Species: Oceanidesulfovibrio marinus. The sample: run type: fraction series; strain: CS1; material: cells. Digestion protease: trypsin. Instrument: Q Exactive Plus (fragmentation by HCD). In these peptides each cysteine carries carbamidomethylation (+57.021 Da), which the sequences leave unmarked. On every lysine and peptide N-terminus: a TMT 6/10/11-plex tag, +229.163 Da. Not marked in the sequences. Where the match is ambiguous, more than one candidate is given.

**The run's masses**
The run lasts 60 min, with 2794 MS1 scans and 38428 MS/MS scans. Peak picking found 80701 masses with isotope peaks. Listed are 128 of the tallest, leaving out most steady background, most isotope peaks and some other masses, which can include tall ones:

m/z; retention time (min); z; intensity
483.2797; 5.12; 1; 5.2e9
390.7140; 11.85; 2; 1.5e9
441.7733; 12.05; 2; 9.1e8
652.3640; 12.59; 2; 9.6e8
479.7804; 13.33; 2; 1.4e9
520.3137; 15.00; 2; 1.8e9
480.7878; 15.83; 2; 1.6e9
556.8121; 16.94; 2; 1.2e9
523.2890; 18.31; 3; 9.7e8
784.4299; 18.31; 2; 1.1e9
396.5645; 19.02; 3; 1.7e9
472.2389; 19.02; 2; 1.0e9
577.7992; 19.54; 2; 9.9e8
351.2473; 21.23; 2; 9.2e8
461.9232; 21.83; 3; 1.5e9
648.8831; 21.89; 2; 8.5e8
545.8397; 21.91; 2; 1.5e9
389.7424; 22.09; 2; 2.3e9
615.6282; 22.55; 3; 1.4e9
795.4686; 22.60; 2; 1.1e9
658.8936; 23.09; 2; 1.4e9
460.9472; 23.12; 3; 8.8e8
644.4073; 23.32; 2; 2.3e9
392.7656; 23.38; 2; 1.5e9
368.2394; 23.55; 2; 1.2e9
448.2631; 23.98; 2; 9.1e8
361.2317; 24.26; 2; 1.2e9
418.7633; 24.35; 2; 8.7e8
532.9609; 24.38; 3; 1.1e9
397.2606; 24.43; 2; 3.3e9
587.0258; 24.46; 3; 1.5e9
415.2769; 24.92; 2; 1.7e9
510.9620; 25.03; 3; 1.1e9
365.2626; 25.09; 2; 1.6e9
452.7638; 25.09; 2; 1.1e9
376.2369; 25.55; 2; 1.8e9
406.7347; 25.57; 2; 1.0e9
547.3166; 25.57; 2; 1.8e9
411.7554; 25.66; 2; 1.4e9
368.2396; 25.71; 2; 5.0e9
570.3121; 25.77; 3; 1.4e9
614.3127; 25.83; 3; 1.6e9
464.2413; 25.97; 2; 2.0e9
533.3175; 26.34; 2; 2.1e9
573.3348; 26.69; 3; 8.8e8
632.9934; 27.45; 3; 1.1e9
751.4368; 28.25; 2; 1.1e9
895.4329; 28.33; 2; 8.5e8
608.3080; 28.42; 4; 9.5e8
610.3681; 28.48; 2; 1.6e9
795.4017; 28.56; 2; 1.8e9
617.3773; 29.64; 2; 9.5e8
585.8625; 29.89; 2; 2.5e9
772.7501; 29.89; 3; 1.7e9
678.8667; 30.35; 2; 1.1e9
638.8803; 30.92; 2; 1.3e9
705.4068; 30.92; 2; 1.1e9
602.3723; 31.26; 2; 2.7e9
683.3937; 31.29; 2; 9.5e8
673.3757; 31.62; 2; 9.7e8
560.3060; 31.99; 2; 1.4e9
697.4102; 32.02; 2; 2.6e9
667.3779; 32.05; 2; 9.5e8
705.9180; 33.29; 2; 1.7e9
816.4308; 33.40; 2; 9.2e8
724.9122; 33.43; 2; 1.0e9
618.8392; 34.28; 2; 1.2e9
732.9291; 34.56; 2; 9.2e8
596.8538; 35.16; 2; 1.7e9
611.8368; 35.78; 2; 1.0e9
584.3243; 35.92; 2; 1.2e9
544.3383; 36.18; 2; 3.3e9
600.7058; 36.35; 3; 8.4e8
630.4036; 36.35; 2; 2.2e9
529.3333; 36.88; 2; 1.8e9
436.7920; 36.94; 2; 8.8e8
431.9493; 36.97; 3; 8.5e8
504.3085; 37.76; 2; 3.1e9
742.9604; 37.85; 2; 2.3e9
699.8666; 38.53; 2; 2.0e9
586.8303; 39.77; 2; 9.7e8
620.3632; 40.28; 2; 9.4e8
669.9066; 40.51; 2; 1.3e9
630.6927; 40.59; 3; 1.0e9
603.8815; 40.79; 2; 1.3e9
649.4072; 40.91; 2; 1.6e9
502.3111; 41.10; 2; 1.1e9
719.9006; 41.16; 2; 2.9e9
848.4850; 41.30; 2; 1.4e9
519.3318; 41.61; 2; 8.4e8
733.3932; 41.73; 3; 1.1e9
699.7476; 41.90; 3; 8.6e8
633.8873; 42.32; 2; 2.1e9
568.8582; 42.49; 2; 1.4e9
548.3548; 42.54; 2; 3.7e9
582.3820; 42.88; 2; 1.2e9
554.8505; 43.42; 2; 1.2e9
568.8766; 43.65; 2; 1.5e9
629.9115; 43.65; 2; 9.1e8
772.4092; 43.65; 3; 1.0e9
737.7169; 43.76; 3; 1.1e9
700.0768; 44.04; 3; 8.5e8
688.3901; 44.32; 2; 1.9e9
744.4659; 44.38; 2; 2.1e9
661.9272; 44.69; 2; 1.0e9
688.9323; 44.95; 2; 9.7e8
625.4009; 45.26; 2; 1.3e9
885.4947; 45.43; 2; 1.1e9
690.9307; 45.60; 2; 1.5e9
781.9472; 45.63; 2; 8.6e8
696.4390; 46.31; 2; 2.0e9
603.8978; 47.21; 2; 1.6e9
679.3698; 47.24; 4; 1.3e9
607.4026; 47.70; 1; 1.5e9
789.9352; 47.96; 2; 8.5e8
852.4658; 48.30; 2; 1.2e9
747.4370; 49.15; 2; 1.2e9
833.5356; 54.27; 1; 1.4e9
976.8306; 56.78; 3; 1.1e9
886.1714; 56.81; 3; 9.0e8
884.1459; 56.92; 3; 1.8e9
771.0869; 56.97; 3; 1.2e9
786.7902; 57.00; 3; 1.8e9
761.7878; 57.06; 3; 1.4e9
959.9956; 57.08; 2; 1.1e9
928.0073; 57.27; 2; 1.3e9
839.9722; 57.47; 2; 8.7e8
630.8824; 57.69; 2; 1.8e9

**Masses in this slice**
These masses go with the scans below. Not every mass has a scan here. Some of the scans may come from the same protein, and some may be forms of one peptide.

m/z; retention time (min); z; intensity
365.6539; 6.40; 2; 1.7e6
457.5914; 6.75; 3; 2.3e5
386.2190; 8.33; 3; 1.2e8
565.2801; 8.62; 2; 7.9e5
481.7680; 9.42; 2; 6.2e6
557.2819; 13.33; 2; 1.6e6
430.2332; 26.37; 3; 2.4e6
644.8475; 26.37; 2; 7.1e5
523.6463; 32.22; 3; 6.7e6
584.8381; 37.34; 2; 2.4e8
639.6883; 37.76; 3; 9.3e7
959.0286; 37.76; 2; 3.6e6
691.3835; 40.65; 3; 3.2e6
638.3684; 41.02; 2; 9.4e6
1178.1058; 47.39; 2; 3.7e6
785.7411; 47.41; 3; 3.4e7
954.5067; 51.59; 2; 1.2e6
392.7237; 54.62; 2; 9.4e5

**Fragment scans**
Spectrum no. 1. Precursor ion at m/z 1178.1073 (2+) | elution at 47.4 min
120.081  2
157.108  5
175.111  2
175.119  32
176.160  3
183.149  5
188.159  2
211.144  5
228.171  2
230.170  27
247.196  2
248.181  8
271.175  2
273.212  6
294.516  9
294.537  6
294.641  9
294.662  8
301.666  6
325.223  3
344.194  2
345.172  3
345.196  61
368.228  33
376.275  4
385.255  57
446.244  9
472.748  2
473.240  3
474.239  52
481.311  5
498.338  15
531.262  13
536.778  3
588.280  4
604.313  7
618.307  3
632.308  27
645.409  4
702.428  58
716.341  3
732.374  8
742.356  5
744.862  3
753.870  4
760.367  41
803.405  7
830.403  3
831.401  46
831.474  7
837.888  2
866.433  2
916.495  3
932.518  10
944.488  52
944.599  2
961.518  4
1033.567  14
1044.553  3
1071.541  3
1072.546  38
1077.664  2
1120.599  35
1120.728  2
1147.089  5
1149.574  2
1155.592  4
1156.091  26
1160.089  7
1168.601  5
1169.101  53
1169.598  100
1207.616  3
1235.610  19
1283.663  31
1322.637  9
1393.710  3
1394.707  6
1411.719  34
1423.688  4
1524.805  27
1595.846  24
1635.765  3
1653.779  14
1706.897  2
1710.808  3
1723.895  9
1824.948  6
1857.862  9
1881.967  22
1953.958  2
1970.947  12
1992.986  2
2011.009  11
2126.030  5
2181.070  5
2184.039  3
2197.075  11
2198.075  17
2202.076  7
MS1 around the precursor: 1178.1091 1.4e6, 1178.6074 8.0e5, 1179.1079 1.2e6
Annotation:
ion	m/z
y1 +R	175.119
y3 +PL	385.255
y4 +L	498.338
y5 +F	645.409
y6 +G	702.428
y7 +E	831.474
y8 +T	932.518
y9 +T	1033.567
y10 +S	1120.599
y11 +Y	1283.663
y12 +Q	1411.719
y13 +L	1524.805
y14 +A	1595.846
y15 +Q	1723.895
y16 +T	1824.948
y17 +G	1881.967
y18 +E	2011.009
b1 +D	345.196
b2 +E	474.239
b3 +G	531.262
b4 +T	632.308
b5 +Q	760.367
b6 +A	831.401
b7 +L	944.488
b8 +Q	1072.546
b9 +Y	1235.610
b10 +S	1322.637
b11 +T	1423.688
b13 +TE	1653.779
b14 +G	1710.808
b15 +F	1857.862
b16 +L	1970.947
b18 +PL	2181.070
y1-18	157.108
y2-17	271.175
y3-17	368.228
y4-17	481.311
y12-18	1393.710
y18-18	1992.986
b5-18	742.356
b13-18	1635.765
a2	446.244
a4	604.313
a5	732.374
a6	803.405
a7	916.495
a8	1044.553
a9	1207.616
prec-18^2	1169.101
prec-17^2	1169.598
int. LP-28	183.149
int. LP	211.144
immonium F	120.081
cleaved tag	230.170
Assignment: DEGTQALQYSTTEGFLPLR
ID confidence: very high, 99%

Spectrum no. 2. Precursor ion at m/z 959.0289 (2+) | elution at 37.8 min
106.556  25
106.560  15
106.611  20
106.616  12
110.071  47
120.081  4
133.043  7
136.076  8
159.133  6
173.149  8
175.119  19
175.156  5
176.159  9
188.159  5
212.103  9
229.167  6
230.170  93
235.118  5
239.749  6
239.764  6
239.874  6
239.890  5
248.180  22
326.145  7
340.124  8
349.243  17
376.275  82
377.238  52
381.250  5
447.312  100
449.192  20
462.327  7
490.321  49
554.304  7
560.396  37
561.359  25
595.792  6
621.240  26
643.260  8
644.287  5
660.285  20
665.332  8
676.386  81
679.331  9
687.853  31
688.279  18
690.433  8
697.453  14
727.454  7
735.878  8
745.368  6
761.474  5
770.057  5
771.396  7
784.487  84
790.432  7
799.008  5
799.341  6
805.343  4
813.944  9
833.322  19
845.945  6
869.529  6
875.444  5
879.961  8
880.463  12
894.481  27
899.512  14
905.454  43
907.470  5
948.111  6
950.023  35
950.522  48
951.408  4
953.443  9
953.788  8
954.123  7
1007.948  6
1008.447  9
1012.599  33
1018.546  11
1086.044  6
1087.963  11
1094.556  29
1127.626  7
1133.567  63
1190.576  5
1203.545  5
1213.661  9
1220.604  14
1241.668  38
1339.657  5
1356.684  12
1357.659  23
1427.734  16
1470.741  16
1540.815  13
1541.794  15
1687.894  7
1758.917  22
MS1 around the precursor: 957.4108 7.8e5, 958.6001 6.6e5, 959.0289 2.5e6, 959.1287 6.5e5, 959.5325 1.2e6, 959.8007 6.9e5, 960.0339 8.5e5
Annotation:
ion	m/z
y1 +K	376.275
y2 +A	447.312
y3 +I	560.396
y4 +H	697.453
y5 +S	784.487
y6 +D	899.512
y7 +L	1012.599
y8 +D	1127.626
y9 +N	1241.668
y10 +D	1356.684
y11 +A	1427.734
y12 +L	1540.815
b1 +F	377.238
b2 +L	490.321
b3 +A	561.359
b4 +D	676.386
b5 +N	790.432
b6 +D	905.454
b7 +L	1018.546
b8 +D	1133.567
b9 +S	1220.604
b10 +H	1357.659
b10^2	679.331
b11 +I	1470.741
b11^2	735.878
b12^2 +A	771.396
b10-18	1339.657
a1	349.243
a2	462.327
prec-18^2	950.023
prec-17^2	950.522
int. DSH	340.124
immonium H	110.071
immonium F	120.081
cleaved tag	230.170
Assignment: FLADNDLDSHIAK
ID confidence: very high, 99%

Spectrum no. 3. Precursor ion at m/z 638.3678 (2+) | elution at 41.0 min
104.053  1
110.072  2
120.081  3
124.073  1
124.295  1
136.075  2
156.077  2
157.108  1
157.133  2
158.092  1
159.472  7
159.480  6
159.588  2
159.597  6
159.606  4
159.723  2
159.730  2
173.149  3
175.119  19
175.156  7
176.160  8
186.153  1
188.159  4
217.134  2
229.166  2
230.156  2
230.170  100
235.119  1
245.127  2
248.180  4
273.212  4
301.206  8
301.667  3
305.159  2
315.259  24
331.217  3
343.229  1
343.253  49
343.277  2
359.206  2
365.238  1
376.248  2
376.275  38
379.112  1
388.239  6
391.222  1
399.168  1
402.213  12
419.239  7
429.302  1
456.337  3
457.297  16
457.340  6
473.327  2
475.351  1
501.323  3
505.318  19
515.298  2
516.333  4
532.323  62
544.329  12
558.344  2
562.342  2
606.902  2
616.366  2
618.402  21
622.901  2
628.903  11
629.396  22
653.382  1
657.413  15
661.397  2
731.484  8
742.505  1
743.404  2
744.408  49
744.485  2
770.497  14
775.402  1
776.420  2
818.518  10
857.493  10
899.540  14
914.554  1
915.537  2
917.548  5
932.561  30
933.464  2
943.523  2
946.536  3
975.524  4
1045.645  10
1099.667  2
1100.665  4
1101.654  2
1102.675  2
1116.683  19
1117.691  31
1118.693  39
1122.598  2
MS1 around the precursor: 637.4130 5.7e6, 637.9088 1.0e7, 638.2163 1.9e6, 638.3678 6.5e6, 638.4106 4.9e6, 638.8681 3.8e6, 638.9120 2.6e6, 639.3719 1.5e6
Annotation:
ion	m/z
y1 +R	175.119
y3 +PF	419.239
y4 +L	532.323
y7 +GAD	775.402
y9 +SL	975.524
b1 +A	301.206
b2 +S	388.239
b3 +L	501.323
b4 +G	558.344
b6 +AD	744.408
b7 +L	857.493
y1-18	157.108
y1-17	158.092
y2-17	305.159
y3-17	402.213
y4-17	515.298
a1	273.212
a3	473.327
immonium F	120.081
cleaved tag	230.170
Assignment: ASLGADLPFR
ID confidence: very high, 99%
Looks chimeric with: INSLLEK (2+, m/z 637.91): y1 376.275, b2 457.297, y2 505.318, b3 544.329, y3 618.402, b4 657.413, y4 731.484, b5 770.497, y5 818.518, b6 899.540, y6 932.561

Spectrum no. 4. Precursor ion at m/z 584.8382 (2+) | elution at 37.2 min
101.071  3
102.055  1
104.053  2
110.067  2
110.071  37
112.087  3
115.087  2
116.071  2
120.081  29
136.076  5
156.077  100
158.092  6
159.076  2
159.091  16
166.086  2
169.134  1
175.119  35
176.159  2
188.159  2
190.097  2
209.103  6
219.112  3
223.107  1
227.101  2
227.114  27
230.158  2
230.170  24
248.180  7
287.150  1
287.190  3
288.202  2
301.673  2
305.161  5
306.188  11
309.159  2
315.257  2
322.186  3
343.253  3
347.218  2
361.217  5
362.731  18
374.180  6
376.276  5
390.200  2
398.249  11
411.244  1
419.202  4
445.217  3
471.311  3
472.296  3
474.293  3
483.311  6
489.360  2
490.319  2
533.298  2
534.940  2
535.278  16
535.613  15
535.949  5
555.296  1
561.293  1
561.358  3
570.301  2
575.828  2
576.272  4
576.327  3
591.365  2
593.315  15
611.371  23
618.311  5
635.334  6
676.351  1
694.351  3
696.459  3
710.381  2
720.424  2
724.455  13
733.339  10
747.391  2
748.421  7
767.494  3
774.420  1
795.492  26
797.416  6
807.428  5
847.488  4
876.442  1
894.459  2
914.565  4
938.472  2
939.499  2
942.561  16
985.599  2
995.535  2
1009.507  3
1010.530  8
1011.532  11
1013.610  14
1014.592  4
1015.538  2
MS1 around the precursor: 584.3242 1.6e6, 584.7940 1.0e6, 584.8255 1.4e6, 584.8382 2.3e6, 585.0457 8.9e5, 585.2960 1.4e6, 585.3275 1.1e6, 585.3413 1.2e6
Annotation:
ion	m/z
y1 +R	175.119
y2 +F	322.186
b1 +G	287.190
b4 +YAN	635.334
b5 +L	748.421
b6 +V	847.488
y1-17	158.092
y2-17	305.161
b4-17	618.311
a5	720.424
prec-18^2	575.828
prec-17^2	576.327
immonium R-17	112.087
immonium F	120.081
immonium Y	136.076
cleaved tag	230.170
Assignment: GYANLVFR
ID confidence: low, 60%
Looks chimeric with: MIFGESVR (2+, m/z 584.32): y3 361.217, b2 474.293, y6 694.351, b5 807.428, b6 894.459

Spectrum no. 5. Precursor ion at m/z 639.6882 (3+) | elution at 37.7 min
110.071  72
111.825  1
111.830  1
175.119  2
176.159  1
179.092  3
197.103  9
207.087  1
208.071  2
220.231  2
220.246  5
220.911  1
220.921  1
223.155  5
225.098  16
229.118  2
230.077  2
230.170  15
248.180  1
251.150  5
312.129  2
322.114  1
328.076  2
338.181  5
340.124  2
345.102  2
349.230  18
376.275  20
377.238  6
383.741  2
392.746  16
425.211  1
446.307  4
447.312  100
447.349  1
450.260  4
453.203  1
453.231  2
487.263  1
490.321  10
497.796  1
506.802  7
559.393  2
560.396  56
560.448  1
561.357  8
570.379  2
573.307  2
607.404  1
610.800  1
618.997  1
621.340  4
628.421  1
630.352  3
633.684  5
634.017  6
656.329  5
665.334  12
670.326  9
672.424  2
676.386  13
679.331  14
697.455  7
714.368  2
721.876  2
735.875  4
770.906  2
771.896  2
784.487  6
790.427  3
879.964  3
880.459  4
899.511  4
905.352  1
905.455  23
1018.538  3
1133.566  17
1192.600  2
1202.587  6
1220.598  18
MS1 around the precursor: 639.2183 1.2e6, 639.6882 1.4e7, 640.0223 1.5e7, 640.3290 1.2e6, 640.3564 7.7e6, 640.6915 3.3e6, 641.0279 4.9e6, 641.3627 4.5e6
Same neutral mass as scan 2, in a different charge state and at about the same time. Recurring here: that scan's b10^2, b11^2, y1, y2, y3, y4, y5 and y6.
Annotation:
ion	m/z
y1 +K	376.275
y2 +A	447.312
y3 +I	560.396
y4 +H	697.455
y4^2	349.230
y5 +S	784.487
y5^2	392.746
y6 +D	899.511
y6^2	450.260
y7^2 +L	506.802
y9^2 +ND	621.340
y11^2 +AD	714.368
y12^2 +L	770.906
b1 +F	377.238
b2 +L	490.321
b3 +A	561.357
b4 +D	676.386
b5 +N	790.427
b6 +D	905.455
b7 +L	1018.538
b8 +D	1133.566
b9 +S	1220.598
b10^2 +H	679.331
b11^2 +I	735.875
y5-18^2	383.741
y7-18^2	497.796
b9-18	1202.587
b10-18^2	670.326
a9	1192.600
prec-18^3	633.684
prec-17^3	634.017
int. SH-28	197.103
int. SH-18	207.087
int. HI-28	223.155
int. SH	225.098
int. DL	229.118
int. DN	230.077
int. HI	251.150
int. DSH-18	322.114
int. SHI	338.181
int. DSH	340.124
int. DND	345.102
immonium H	110.071
cleaved tag	230.170
Assignment: FLADNDLDSHIAK
ID confidence: very high, 99%

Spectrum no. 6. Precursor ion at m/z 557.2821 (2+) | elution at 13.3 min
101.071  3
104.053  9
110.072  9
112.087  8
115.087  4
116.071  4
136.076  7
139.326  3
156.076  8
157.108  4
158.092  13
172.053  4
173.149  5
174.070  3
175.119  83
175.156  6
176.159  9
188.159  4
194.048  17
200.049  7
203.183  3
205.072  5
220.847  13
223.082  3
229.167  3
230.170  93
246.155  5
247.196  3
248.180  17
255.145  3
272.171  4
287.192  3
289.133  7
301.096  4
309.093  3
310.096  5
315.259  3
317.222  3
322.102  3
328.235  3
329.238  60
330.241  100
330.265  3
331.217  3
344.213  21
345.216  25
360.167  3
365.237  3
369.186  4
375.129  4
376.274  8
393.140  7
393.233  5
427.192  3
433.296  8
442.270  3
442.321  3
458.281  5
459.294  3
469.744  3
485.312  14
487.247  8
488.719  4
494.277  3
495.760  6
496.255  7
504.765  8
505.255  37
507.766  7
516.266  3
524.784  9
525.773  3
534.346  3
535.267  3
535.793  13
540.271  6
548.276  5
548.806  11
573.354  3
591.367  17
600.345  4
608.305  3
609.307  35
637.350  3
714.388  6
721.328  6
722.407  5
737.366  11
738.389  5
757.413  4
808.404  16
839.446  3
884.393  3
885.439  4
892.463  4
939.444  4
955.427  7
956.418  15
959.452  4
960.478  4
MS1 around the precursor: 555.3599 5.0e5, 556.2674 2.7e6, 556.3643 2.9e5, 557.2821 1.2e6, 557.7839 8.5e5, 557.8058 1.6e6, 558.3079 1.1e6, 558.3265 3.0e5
Annotation:
ion	m/z
y1 +R	175.119
y4 +QAM	505.255
y6 +TD	721.328
b1 +Y	393.233
b2 +T	494.277
b3 +D	609.307
b4 +Q	737.366
b5 +A	808.404
b6 +M	939.444
y1-18	157.108
y1-17	158.092
y2-17	289.133
y3-17	360.167
y4-18	487.247
a1	365.237
prec-18^2	548.276
immonium Q	101.071
immonium M	104.053
immonium R-17	112.087
immonium Y	136.076
cleaved tag	230.170
Assignment: YTDQAMR
ID confidence: very high, 98%

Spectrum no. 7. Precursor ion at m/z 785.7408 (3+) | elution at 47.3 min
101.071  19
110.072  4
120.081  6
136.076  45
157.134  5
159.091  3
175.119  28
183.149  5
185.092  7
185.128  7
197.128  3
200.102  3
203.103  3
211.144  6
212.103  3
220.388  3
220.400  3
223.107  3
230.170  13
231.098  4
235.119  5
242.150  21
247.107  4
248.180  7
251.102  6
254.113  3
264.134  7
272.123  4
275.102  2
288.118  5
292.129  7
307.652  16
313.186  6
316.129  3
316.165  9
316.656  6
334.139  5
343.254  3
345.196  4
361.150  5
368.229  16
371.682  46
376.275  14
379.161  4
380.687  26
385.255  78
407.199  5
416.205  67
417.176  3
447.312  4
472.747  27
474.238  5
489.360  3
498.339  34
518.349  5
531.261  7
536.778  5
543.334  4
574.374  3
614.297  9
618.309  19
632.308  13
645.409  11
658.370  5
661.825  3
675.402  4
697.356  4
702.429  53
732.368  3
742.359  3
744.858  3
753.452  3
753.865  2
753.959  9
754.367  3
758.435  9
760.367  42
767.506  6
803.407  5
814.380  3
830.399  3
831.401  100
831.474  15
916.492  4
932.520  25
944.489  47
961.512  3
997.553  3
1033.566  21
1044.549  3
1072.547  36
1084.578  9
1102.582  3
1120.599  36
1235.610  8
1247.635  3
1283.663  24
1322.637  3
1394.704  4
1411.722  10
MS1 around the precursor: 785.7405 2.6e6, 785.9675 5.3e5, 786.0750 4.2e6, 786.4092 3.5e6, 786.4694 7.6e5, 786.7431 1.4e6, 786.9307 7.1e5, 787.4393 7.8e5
The same neutral mass as scan 1, in a different charge state and at about the same time. Recurring here: scan 1's y5, y6, y7, y8, y9, y10, y11 and y12.
Annotation:
ion	m/z
y1 +R	175.119
y3 +PL	385.255
y4 +L	498.339
y5 +F	645.409
y6 +G	702.429
y7 +E	831.474
y8 +T	932.520
y9 +T	1033.566
y10 +S	1120.599
y11 +Y	1283.663
y12 +Q	1411.722
b1 +D	345.196
b2 +E	474.238
b3 +G	531.261
b4 +T	632.308
b5 +Q	760.367
b6 +A	831.401
b7 +L	944.489
b8 +Q	1072.547
b9 +Y	1235.610
b10 +S	1322.637
y3-17	368.229
y10-18	1102.582
y12-17	1394.704
y12-18^2	697.356
b4-18	614.297
b5-18	742.359
b6-17	814.380
a5	732.368
a6	803.407
a7	916.492
a8	1044.549
int. AL-28	157.134
int. LP-28	183.149
int. TT-18	185.092
int. AL	185.128
int. QA	200.102
int. TT	203.103
int. LP	211.144
int. YS-28	223.107
int. TE	231.098
int. LQ	242.150
int. YS	251.102
int. QY-28	264.134
int. EGT	288.118
int. QY	292.129
int. QAL	313.186
int. EGF-18	316.129
int. EGF	334.139
int. QYS-18	361.150
int. QYS	379.161
immonium Q	101.071
immonium F	120.081
immonium Y	136.076
cleaved tag	230.170
Assignment: DEGTQALQYSTTEGFLPLR
ID confidence: very high, 99%

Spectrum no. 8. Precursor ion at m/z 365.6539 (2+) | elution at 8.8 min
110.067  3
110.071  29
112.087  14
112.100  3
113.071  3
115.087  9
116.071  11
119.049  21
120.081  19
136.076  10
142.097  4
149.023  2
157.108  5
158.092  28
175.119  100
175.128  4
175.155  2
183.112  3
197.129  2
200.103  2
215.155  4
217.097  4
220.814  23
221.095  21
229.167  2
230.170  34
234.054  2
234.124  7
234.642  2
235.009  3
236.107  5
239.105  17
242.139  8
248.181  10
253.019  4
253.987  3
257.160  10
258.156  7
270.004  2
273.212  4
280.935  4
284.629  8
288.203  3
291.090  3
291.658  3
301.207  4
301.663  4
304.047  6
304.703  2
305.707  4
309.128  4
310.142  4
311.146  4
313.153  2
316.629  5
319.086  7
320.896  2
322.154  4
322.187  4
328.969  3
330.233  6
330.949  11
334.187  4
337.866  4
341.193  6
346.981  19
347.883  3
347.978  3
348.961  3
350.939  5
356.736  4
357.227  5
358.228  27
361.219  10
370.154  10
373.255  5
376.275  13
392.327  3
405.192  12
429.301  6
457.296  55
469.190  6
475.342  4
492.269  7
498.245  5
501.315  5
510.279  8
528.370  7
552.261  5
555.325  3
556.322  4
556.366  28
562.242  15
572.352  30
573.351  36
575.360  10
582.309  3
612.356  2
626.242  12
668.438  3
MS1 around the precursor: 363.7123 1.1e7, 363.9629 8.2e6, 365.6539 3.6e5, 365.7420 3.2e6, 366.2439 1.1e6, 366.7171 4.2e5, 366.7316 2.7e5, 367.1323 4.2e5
Annotation: no assignments
Assignment: no peptide assigned

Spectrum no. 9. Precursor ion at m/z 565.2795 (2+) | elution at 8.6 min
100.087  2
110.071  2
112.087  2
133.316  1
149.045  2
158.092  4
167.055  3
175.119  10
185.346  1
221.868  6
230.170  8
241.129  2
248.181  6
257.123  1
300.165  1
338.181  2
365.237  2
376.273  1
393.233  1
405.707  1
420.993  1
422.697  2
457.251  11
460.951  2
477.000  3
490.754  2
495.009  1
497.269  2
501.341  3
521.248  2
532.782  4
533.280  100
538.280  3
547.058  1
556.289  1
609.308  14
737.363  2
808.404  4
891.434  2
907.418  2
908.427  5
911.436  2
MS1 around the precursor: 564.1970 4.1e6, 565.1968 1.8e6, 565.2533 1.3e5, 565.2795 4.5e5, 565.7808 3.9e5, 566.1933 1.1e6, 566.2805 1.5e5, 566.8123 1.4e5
Against scan 6, this peptide measures about 15.99 Da heavier. Recurring here: that scan's b1, b3, b4, b5 and y1. Moved by the same mass: scan 6's y4 to 521.248.
Annotation:
ion	m/z
y1 +R	175.119
y4 +QAM[Oxidation]	521.248
b1 +Y	393.233
b3 +TD	609.308
b4 +Q	737.363
b5 +A	808.404
y1-17	158.092
y4-64	457.251
a1	365.237
prec-64^2	533.280
immonium R-17	112.087
cleaved tag	230.170
Assignment: YTDQAM[Oxidation]R
ID confidence: very high, 98%

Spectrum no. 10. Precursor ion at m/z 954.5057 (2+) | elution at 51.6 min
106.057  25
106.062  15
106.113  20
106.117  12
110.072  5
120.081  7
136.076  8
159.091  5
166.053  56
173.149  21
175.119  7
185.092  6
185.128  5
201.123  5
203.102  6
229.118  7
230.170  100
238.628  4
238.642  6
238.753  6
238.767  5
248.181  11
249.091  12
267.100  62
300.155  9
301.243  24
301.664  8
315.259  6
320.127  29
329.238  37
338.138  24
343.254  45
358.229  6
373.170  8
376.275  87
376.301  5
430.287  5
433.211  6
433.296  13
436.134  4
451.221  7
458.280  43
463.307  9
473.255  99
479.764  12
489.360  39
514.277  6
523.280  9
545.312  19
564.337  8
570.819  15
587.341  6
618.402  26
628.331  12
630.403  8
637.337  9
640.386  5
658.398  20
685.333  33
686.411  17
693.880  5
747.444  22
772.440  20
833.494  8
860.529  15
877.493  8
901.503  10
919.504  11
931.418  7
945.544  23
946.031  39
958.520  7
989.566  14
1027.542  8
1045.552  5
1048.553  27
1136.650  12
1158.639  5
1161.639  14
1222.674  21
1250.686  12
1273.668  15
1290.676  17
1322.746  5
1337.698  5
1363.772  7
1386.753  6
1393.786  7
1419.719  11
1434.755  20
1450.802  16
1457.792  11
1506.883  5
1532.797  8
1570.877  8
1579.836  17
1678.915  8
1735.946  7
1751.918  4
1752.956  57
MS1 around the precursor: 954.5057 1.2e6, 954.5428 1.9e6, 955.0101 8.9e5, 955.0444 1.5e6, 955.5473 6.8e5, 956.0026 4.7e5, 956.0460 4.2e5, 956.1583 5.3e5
Annotation: no assignments
Assignment: unidentified

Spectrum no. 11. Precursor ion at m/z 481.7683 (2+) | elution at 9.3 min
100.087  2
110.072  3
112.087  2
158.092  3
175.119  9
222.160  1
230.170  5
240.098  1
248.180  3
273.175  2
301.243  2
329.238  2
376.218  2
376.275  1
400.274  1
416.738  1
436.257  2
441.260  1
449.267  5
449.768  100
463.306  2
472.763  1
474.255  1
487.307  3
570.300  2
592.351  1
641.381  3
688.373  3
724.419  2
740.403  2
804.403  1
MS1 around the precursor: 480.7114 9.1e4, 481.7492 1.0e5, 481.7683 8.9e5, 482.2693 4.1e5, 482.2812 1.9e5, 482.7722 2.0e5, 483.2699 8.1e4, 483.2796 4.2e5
Annotation:
ion	m/z
y1 +R	175.119
b1 +V	329.238
b2 +A	400.274
b3 +S	487.307
b5 +PG	641.381
y1-17	158.092
y6-64	570.300
b6-64	724.419
a1	301.243
prec-64^2	449.768
prec-18^2	472.763
immonium R-17	112.087
cleaved tag	230.170
Assignment: VASPGM[Oxidation]R
ID confidence: high, 90%

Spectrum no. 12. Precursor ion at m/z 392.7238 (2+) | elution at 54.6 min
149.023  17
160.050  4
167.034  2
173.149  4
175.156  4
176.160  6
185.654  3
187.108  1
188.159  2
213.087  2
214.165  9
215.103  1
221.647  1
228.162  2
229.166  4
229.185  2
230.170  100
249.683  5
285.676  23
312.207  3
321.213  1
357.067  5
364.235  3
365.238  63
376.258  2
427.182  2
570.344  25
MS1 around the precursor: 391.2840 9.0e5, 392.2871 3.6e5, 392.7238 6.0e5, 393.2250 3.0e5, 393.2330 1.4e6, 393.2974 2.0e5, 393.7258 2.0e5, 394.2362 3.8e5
Annotation: no assignments
Assignment: unknown

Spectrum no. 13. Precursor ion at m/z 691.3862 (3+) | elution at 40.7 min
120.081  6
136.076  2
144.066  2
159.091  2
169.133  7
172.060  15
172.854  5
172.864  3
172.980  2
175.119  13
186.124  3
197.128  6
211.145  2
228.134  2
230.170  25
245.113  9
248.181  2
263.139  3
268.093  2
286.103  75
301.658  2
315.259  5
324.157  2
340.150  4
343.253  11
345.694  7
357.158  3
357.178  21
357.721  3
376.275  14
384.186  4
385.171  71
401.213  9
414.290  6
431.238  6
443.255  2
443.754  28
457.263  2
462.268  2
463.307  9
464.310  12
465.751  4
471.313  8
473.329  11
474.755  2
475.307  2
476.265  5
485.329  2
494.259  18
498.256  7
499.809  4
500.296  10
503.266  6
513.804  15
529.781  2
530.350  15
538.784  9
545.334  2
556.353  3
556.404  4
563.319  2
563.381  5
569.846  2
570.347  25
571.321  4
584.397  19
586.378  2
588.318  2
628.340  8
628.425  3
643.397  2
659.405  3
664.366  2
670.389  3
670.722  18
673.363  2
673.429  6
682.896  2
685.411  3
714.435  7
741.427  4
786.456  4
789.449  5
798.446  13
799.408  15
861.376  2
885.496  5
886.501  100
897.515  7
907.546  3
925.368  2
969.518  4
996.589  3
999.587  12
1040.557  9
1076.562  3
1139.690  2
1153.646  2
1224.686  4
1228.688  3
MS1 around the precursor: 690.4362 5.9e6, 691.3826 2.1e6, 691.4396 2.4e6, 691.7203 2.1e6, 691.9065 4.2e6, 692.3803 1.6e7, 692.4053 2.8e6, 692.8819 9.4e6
Annotation:
ion	m/z
y1 +R	175.119
y3 +PE	401.213
y5 +GI	571.321
y6 +G	628.340
y7 +L	741.427
y8 +G	798.446
y9 +V	897.515
y10 +V	996.589
b3 +AAL	485.329
b4 +T	586.378
b5 +G	643.397
b6 +A	714.435
b10	1076.562
y3-17	384.186
cleaved tag	230.170
Assignment: AALTGAM[Oxidation]SGAVVGLGGIPER
ID confidence: high, 90%
Looks chimeric with: IAGIPPEVMAR (2+, m/z 691.91): b2 414.290, b3 471.313, y4 476.265, b4 584.397, y7 799.408, b7 907.546, y9 969.518, y10 1040.557

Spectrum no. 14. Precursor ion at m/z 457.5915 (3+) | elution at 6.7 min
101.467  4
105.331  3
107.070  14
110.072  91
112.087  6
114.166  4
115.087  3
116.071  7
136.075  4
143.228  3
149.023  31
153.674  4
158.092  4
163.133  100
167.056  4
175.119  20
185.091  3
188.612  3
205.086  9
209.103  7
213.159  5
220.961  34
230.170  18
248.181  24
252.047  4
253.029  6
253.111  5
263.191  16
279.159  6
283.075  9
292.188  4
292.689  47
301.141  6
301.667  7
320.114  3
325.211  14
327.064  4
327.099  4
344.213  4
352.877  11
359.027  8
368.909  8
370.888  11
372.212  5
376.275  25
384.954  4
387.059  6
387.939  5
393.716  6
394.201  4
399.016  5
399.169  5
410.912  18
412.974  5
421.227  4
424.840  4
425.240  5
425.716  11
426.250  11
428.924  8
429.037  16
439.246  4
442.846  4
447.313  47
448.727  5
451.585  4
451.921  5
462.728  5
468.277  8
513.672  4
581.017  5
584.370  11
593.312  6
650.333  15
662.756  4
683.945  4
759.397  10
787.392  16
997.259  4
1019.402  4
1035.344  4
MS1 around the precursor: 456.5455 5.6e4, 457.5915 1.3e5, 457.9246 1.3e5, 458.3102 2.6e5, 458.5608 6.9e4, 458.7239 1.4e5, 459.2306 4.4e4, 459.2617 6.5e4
Annotation:
ion	m/z
y1 +K	376.275
y2 +A	447.313
y3 +H	584.370
y3^2	292.689
b3 +EAY	593.312
b4 +G	650.333
b5 +H	787.392
b5^2	394.201
b6^2 +H	462.728
a5	759.397
prec-18^3	451.585
immonium H	110.072
immonium Y	136.075
cleaved tag	230.170
prec-18^3 13C	451.921
Assignment: EAYGHHAK
ID confidence: high, 95%

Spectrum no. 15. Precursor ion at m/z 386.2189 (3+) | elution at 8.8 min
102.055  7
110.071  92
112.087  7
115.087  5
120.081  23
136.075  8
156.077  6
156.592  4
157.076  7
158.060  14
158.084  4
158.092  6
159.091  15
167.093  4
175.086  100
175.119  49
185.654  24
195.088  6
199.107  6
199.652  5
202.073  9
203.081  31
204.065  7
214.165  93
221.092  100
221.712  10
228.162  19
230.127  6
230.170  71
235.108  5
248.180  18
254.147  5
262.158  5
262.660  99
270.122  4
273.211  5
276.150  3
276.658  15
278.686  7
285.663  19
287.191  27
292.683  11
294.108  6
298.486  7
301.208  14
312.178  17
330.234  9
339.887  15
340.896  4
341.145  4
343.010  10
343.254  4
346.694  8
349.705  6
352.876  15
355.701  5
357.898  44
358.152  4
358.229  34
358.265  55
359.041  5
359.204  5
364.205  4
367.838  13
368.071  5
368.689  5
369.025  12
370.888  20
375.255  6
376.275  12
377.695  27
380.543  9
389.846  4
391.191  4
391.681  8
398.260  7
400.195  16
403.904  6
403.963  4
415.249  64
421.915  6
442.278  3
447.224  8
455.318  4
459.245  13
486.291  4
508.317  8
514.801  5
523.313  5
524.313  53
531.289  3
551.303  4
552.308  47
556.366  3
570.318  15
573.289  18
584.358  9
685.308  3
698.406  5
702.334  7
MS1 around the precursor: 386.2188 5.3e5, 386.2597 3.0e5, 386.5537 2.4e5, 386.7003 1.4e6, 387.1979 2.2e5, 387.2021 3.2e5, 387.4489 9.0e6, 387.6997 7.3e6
Annotation: no assignments
Assignment: no reliable match

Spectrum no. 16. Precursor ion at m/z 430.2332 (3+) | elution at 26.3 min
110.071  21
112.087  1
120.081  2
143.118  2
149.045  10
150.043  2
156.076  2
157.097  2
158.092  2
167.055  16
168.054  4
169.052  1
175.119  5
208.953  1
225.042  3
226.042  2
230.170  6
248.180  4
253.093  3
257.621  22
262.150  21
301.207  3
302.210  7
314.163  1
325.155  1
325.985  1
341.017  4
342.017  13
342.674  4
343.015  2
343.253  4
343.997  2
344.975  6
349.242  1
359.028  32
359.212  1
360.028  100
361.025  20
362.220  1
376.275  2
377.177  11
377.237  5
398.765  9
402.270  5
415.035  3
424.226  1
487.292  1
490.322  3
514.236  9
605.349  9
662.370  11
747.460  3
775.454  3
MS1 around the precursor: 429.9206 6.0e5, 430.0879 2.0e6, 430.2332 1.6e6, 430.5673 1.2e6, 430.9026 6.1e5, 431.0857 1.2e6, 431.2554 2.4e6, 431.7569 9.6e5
Annotation:
ion	m/z
y1 +R	175.119
y2 +S	262.150
y3 +D	377.177
y4 +H	514.236
y4^2	257.621
y5^2 +L	314.163
y6^2 +G	342.674
b1 +F	377.237
b2 +I	490.322
b3 +D	605.349
b4 +G	662.370
b5 +L	775.454
y1-17	158.092
a1	349.242
a5	747.460
prec-18^3	424.226
immonium H	110.071
immonium R-17	112.087
immonium F	120.081
cleaved tag	230.170
Assignment: FIDGLHDSR
ID confidence: very high, 99%

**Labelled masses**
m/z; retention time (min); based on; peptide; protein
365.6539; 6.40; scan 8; unassigned; -
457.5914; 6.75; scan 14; EAYGHHAK; PLP-dependent aminotransferase family protein (A0ABX6NES7)
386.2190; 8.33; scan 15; unassigned; -
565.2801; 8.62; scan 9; YTDQAM[Oxidation]R; ADP-ribosylglycohydrolase family protein (A0ABX6NDX8)
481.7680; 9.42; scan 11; VASPGM[Oxidation]R; PLP-dependent aminotransferase family protein (A0ABX6NES7)
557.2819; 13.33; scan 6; YTDQAMR; ADP-ribosylglycohydrolase family protein (A0ABX6NDX8)
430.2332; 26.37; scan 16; FIDGLHDSR; ADP-ribosylglycohydrolase family protein (A0ABX6NDX8)
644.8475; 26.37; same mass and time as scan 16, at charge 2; FIDGLHDSR; ADP-ribosylglycohydrolase family protein (A0ABX6NDX8)
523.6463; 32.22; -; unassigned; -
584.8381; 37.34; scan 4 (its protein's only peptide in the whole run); GYANLVFR (uncertain); fcl, if the peptide is right (rests on one peptide)
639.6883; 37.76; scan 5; FLADNDLDSHIAK; PLP-dependent aminotransferase family protein (A0ABX6NES7)
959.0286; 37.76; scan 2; FLADNDLDSHIAK; PLP-dependent aminotransferase family protein (A0ABX6NES7)
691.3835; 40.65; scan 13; AALTGAM[Oxidation]SGAVVGLGGIPER; ADP-ribosylglycohydrolase family protein (A0ABX6NDX8)
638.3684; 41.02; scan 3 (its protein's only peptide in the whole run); ASLGADLPFR; DUF721 domain-containing protein (A0A6P1ZNK8) (rests on one peptide)
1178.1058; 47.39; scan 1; DEGTQALQYSTTEGFLPLR; PLP-dependent aminotransferase family protein (A0ABX6NES7)
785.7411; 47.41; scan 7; DEGTQALQYSTTEGFLPLR; PLP-dependent aminotransferase family protein (A0ABX6NES7)
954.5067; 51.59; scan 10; unassigned; -
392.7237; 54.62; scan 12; unassigned; -

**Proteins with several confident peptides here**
- Scans 1, 2, 5, 7, 11 and 14: 4 peptides of PLP-dependent aminotransferase family protein (E8L03_04630, A0ABX6NES7). These scans cover residues 62-80, 241-247, 283-295 and 298-305 of its 400 residues.
- Scans 6, 9, 13 and 16: 3 peptides of ADP-ribosylglycohydrolase family protein (E8L03_07430, A0ABX6NDX8). These scans cover residues 108-114 and 298-326 of its 340 residues.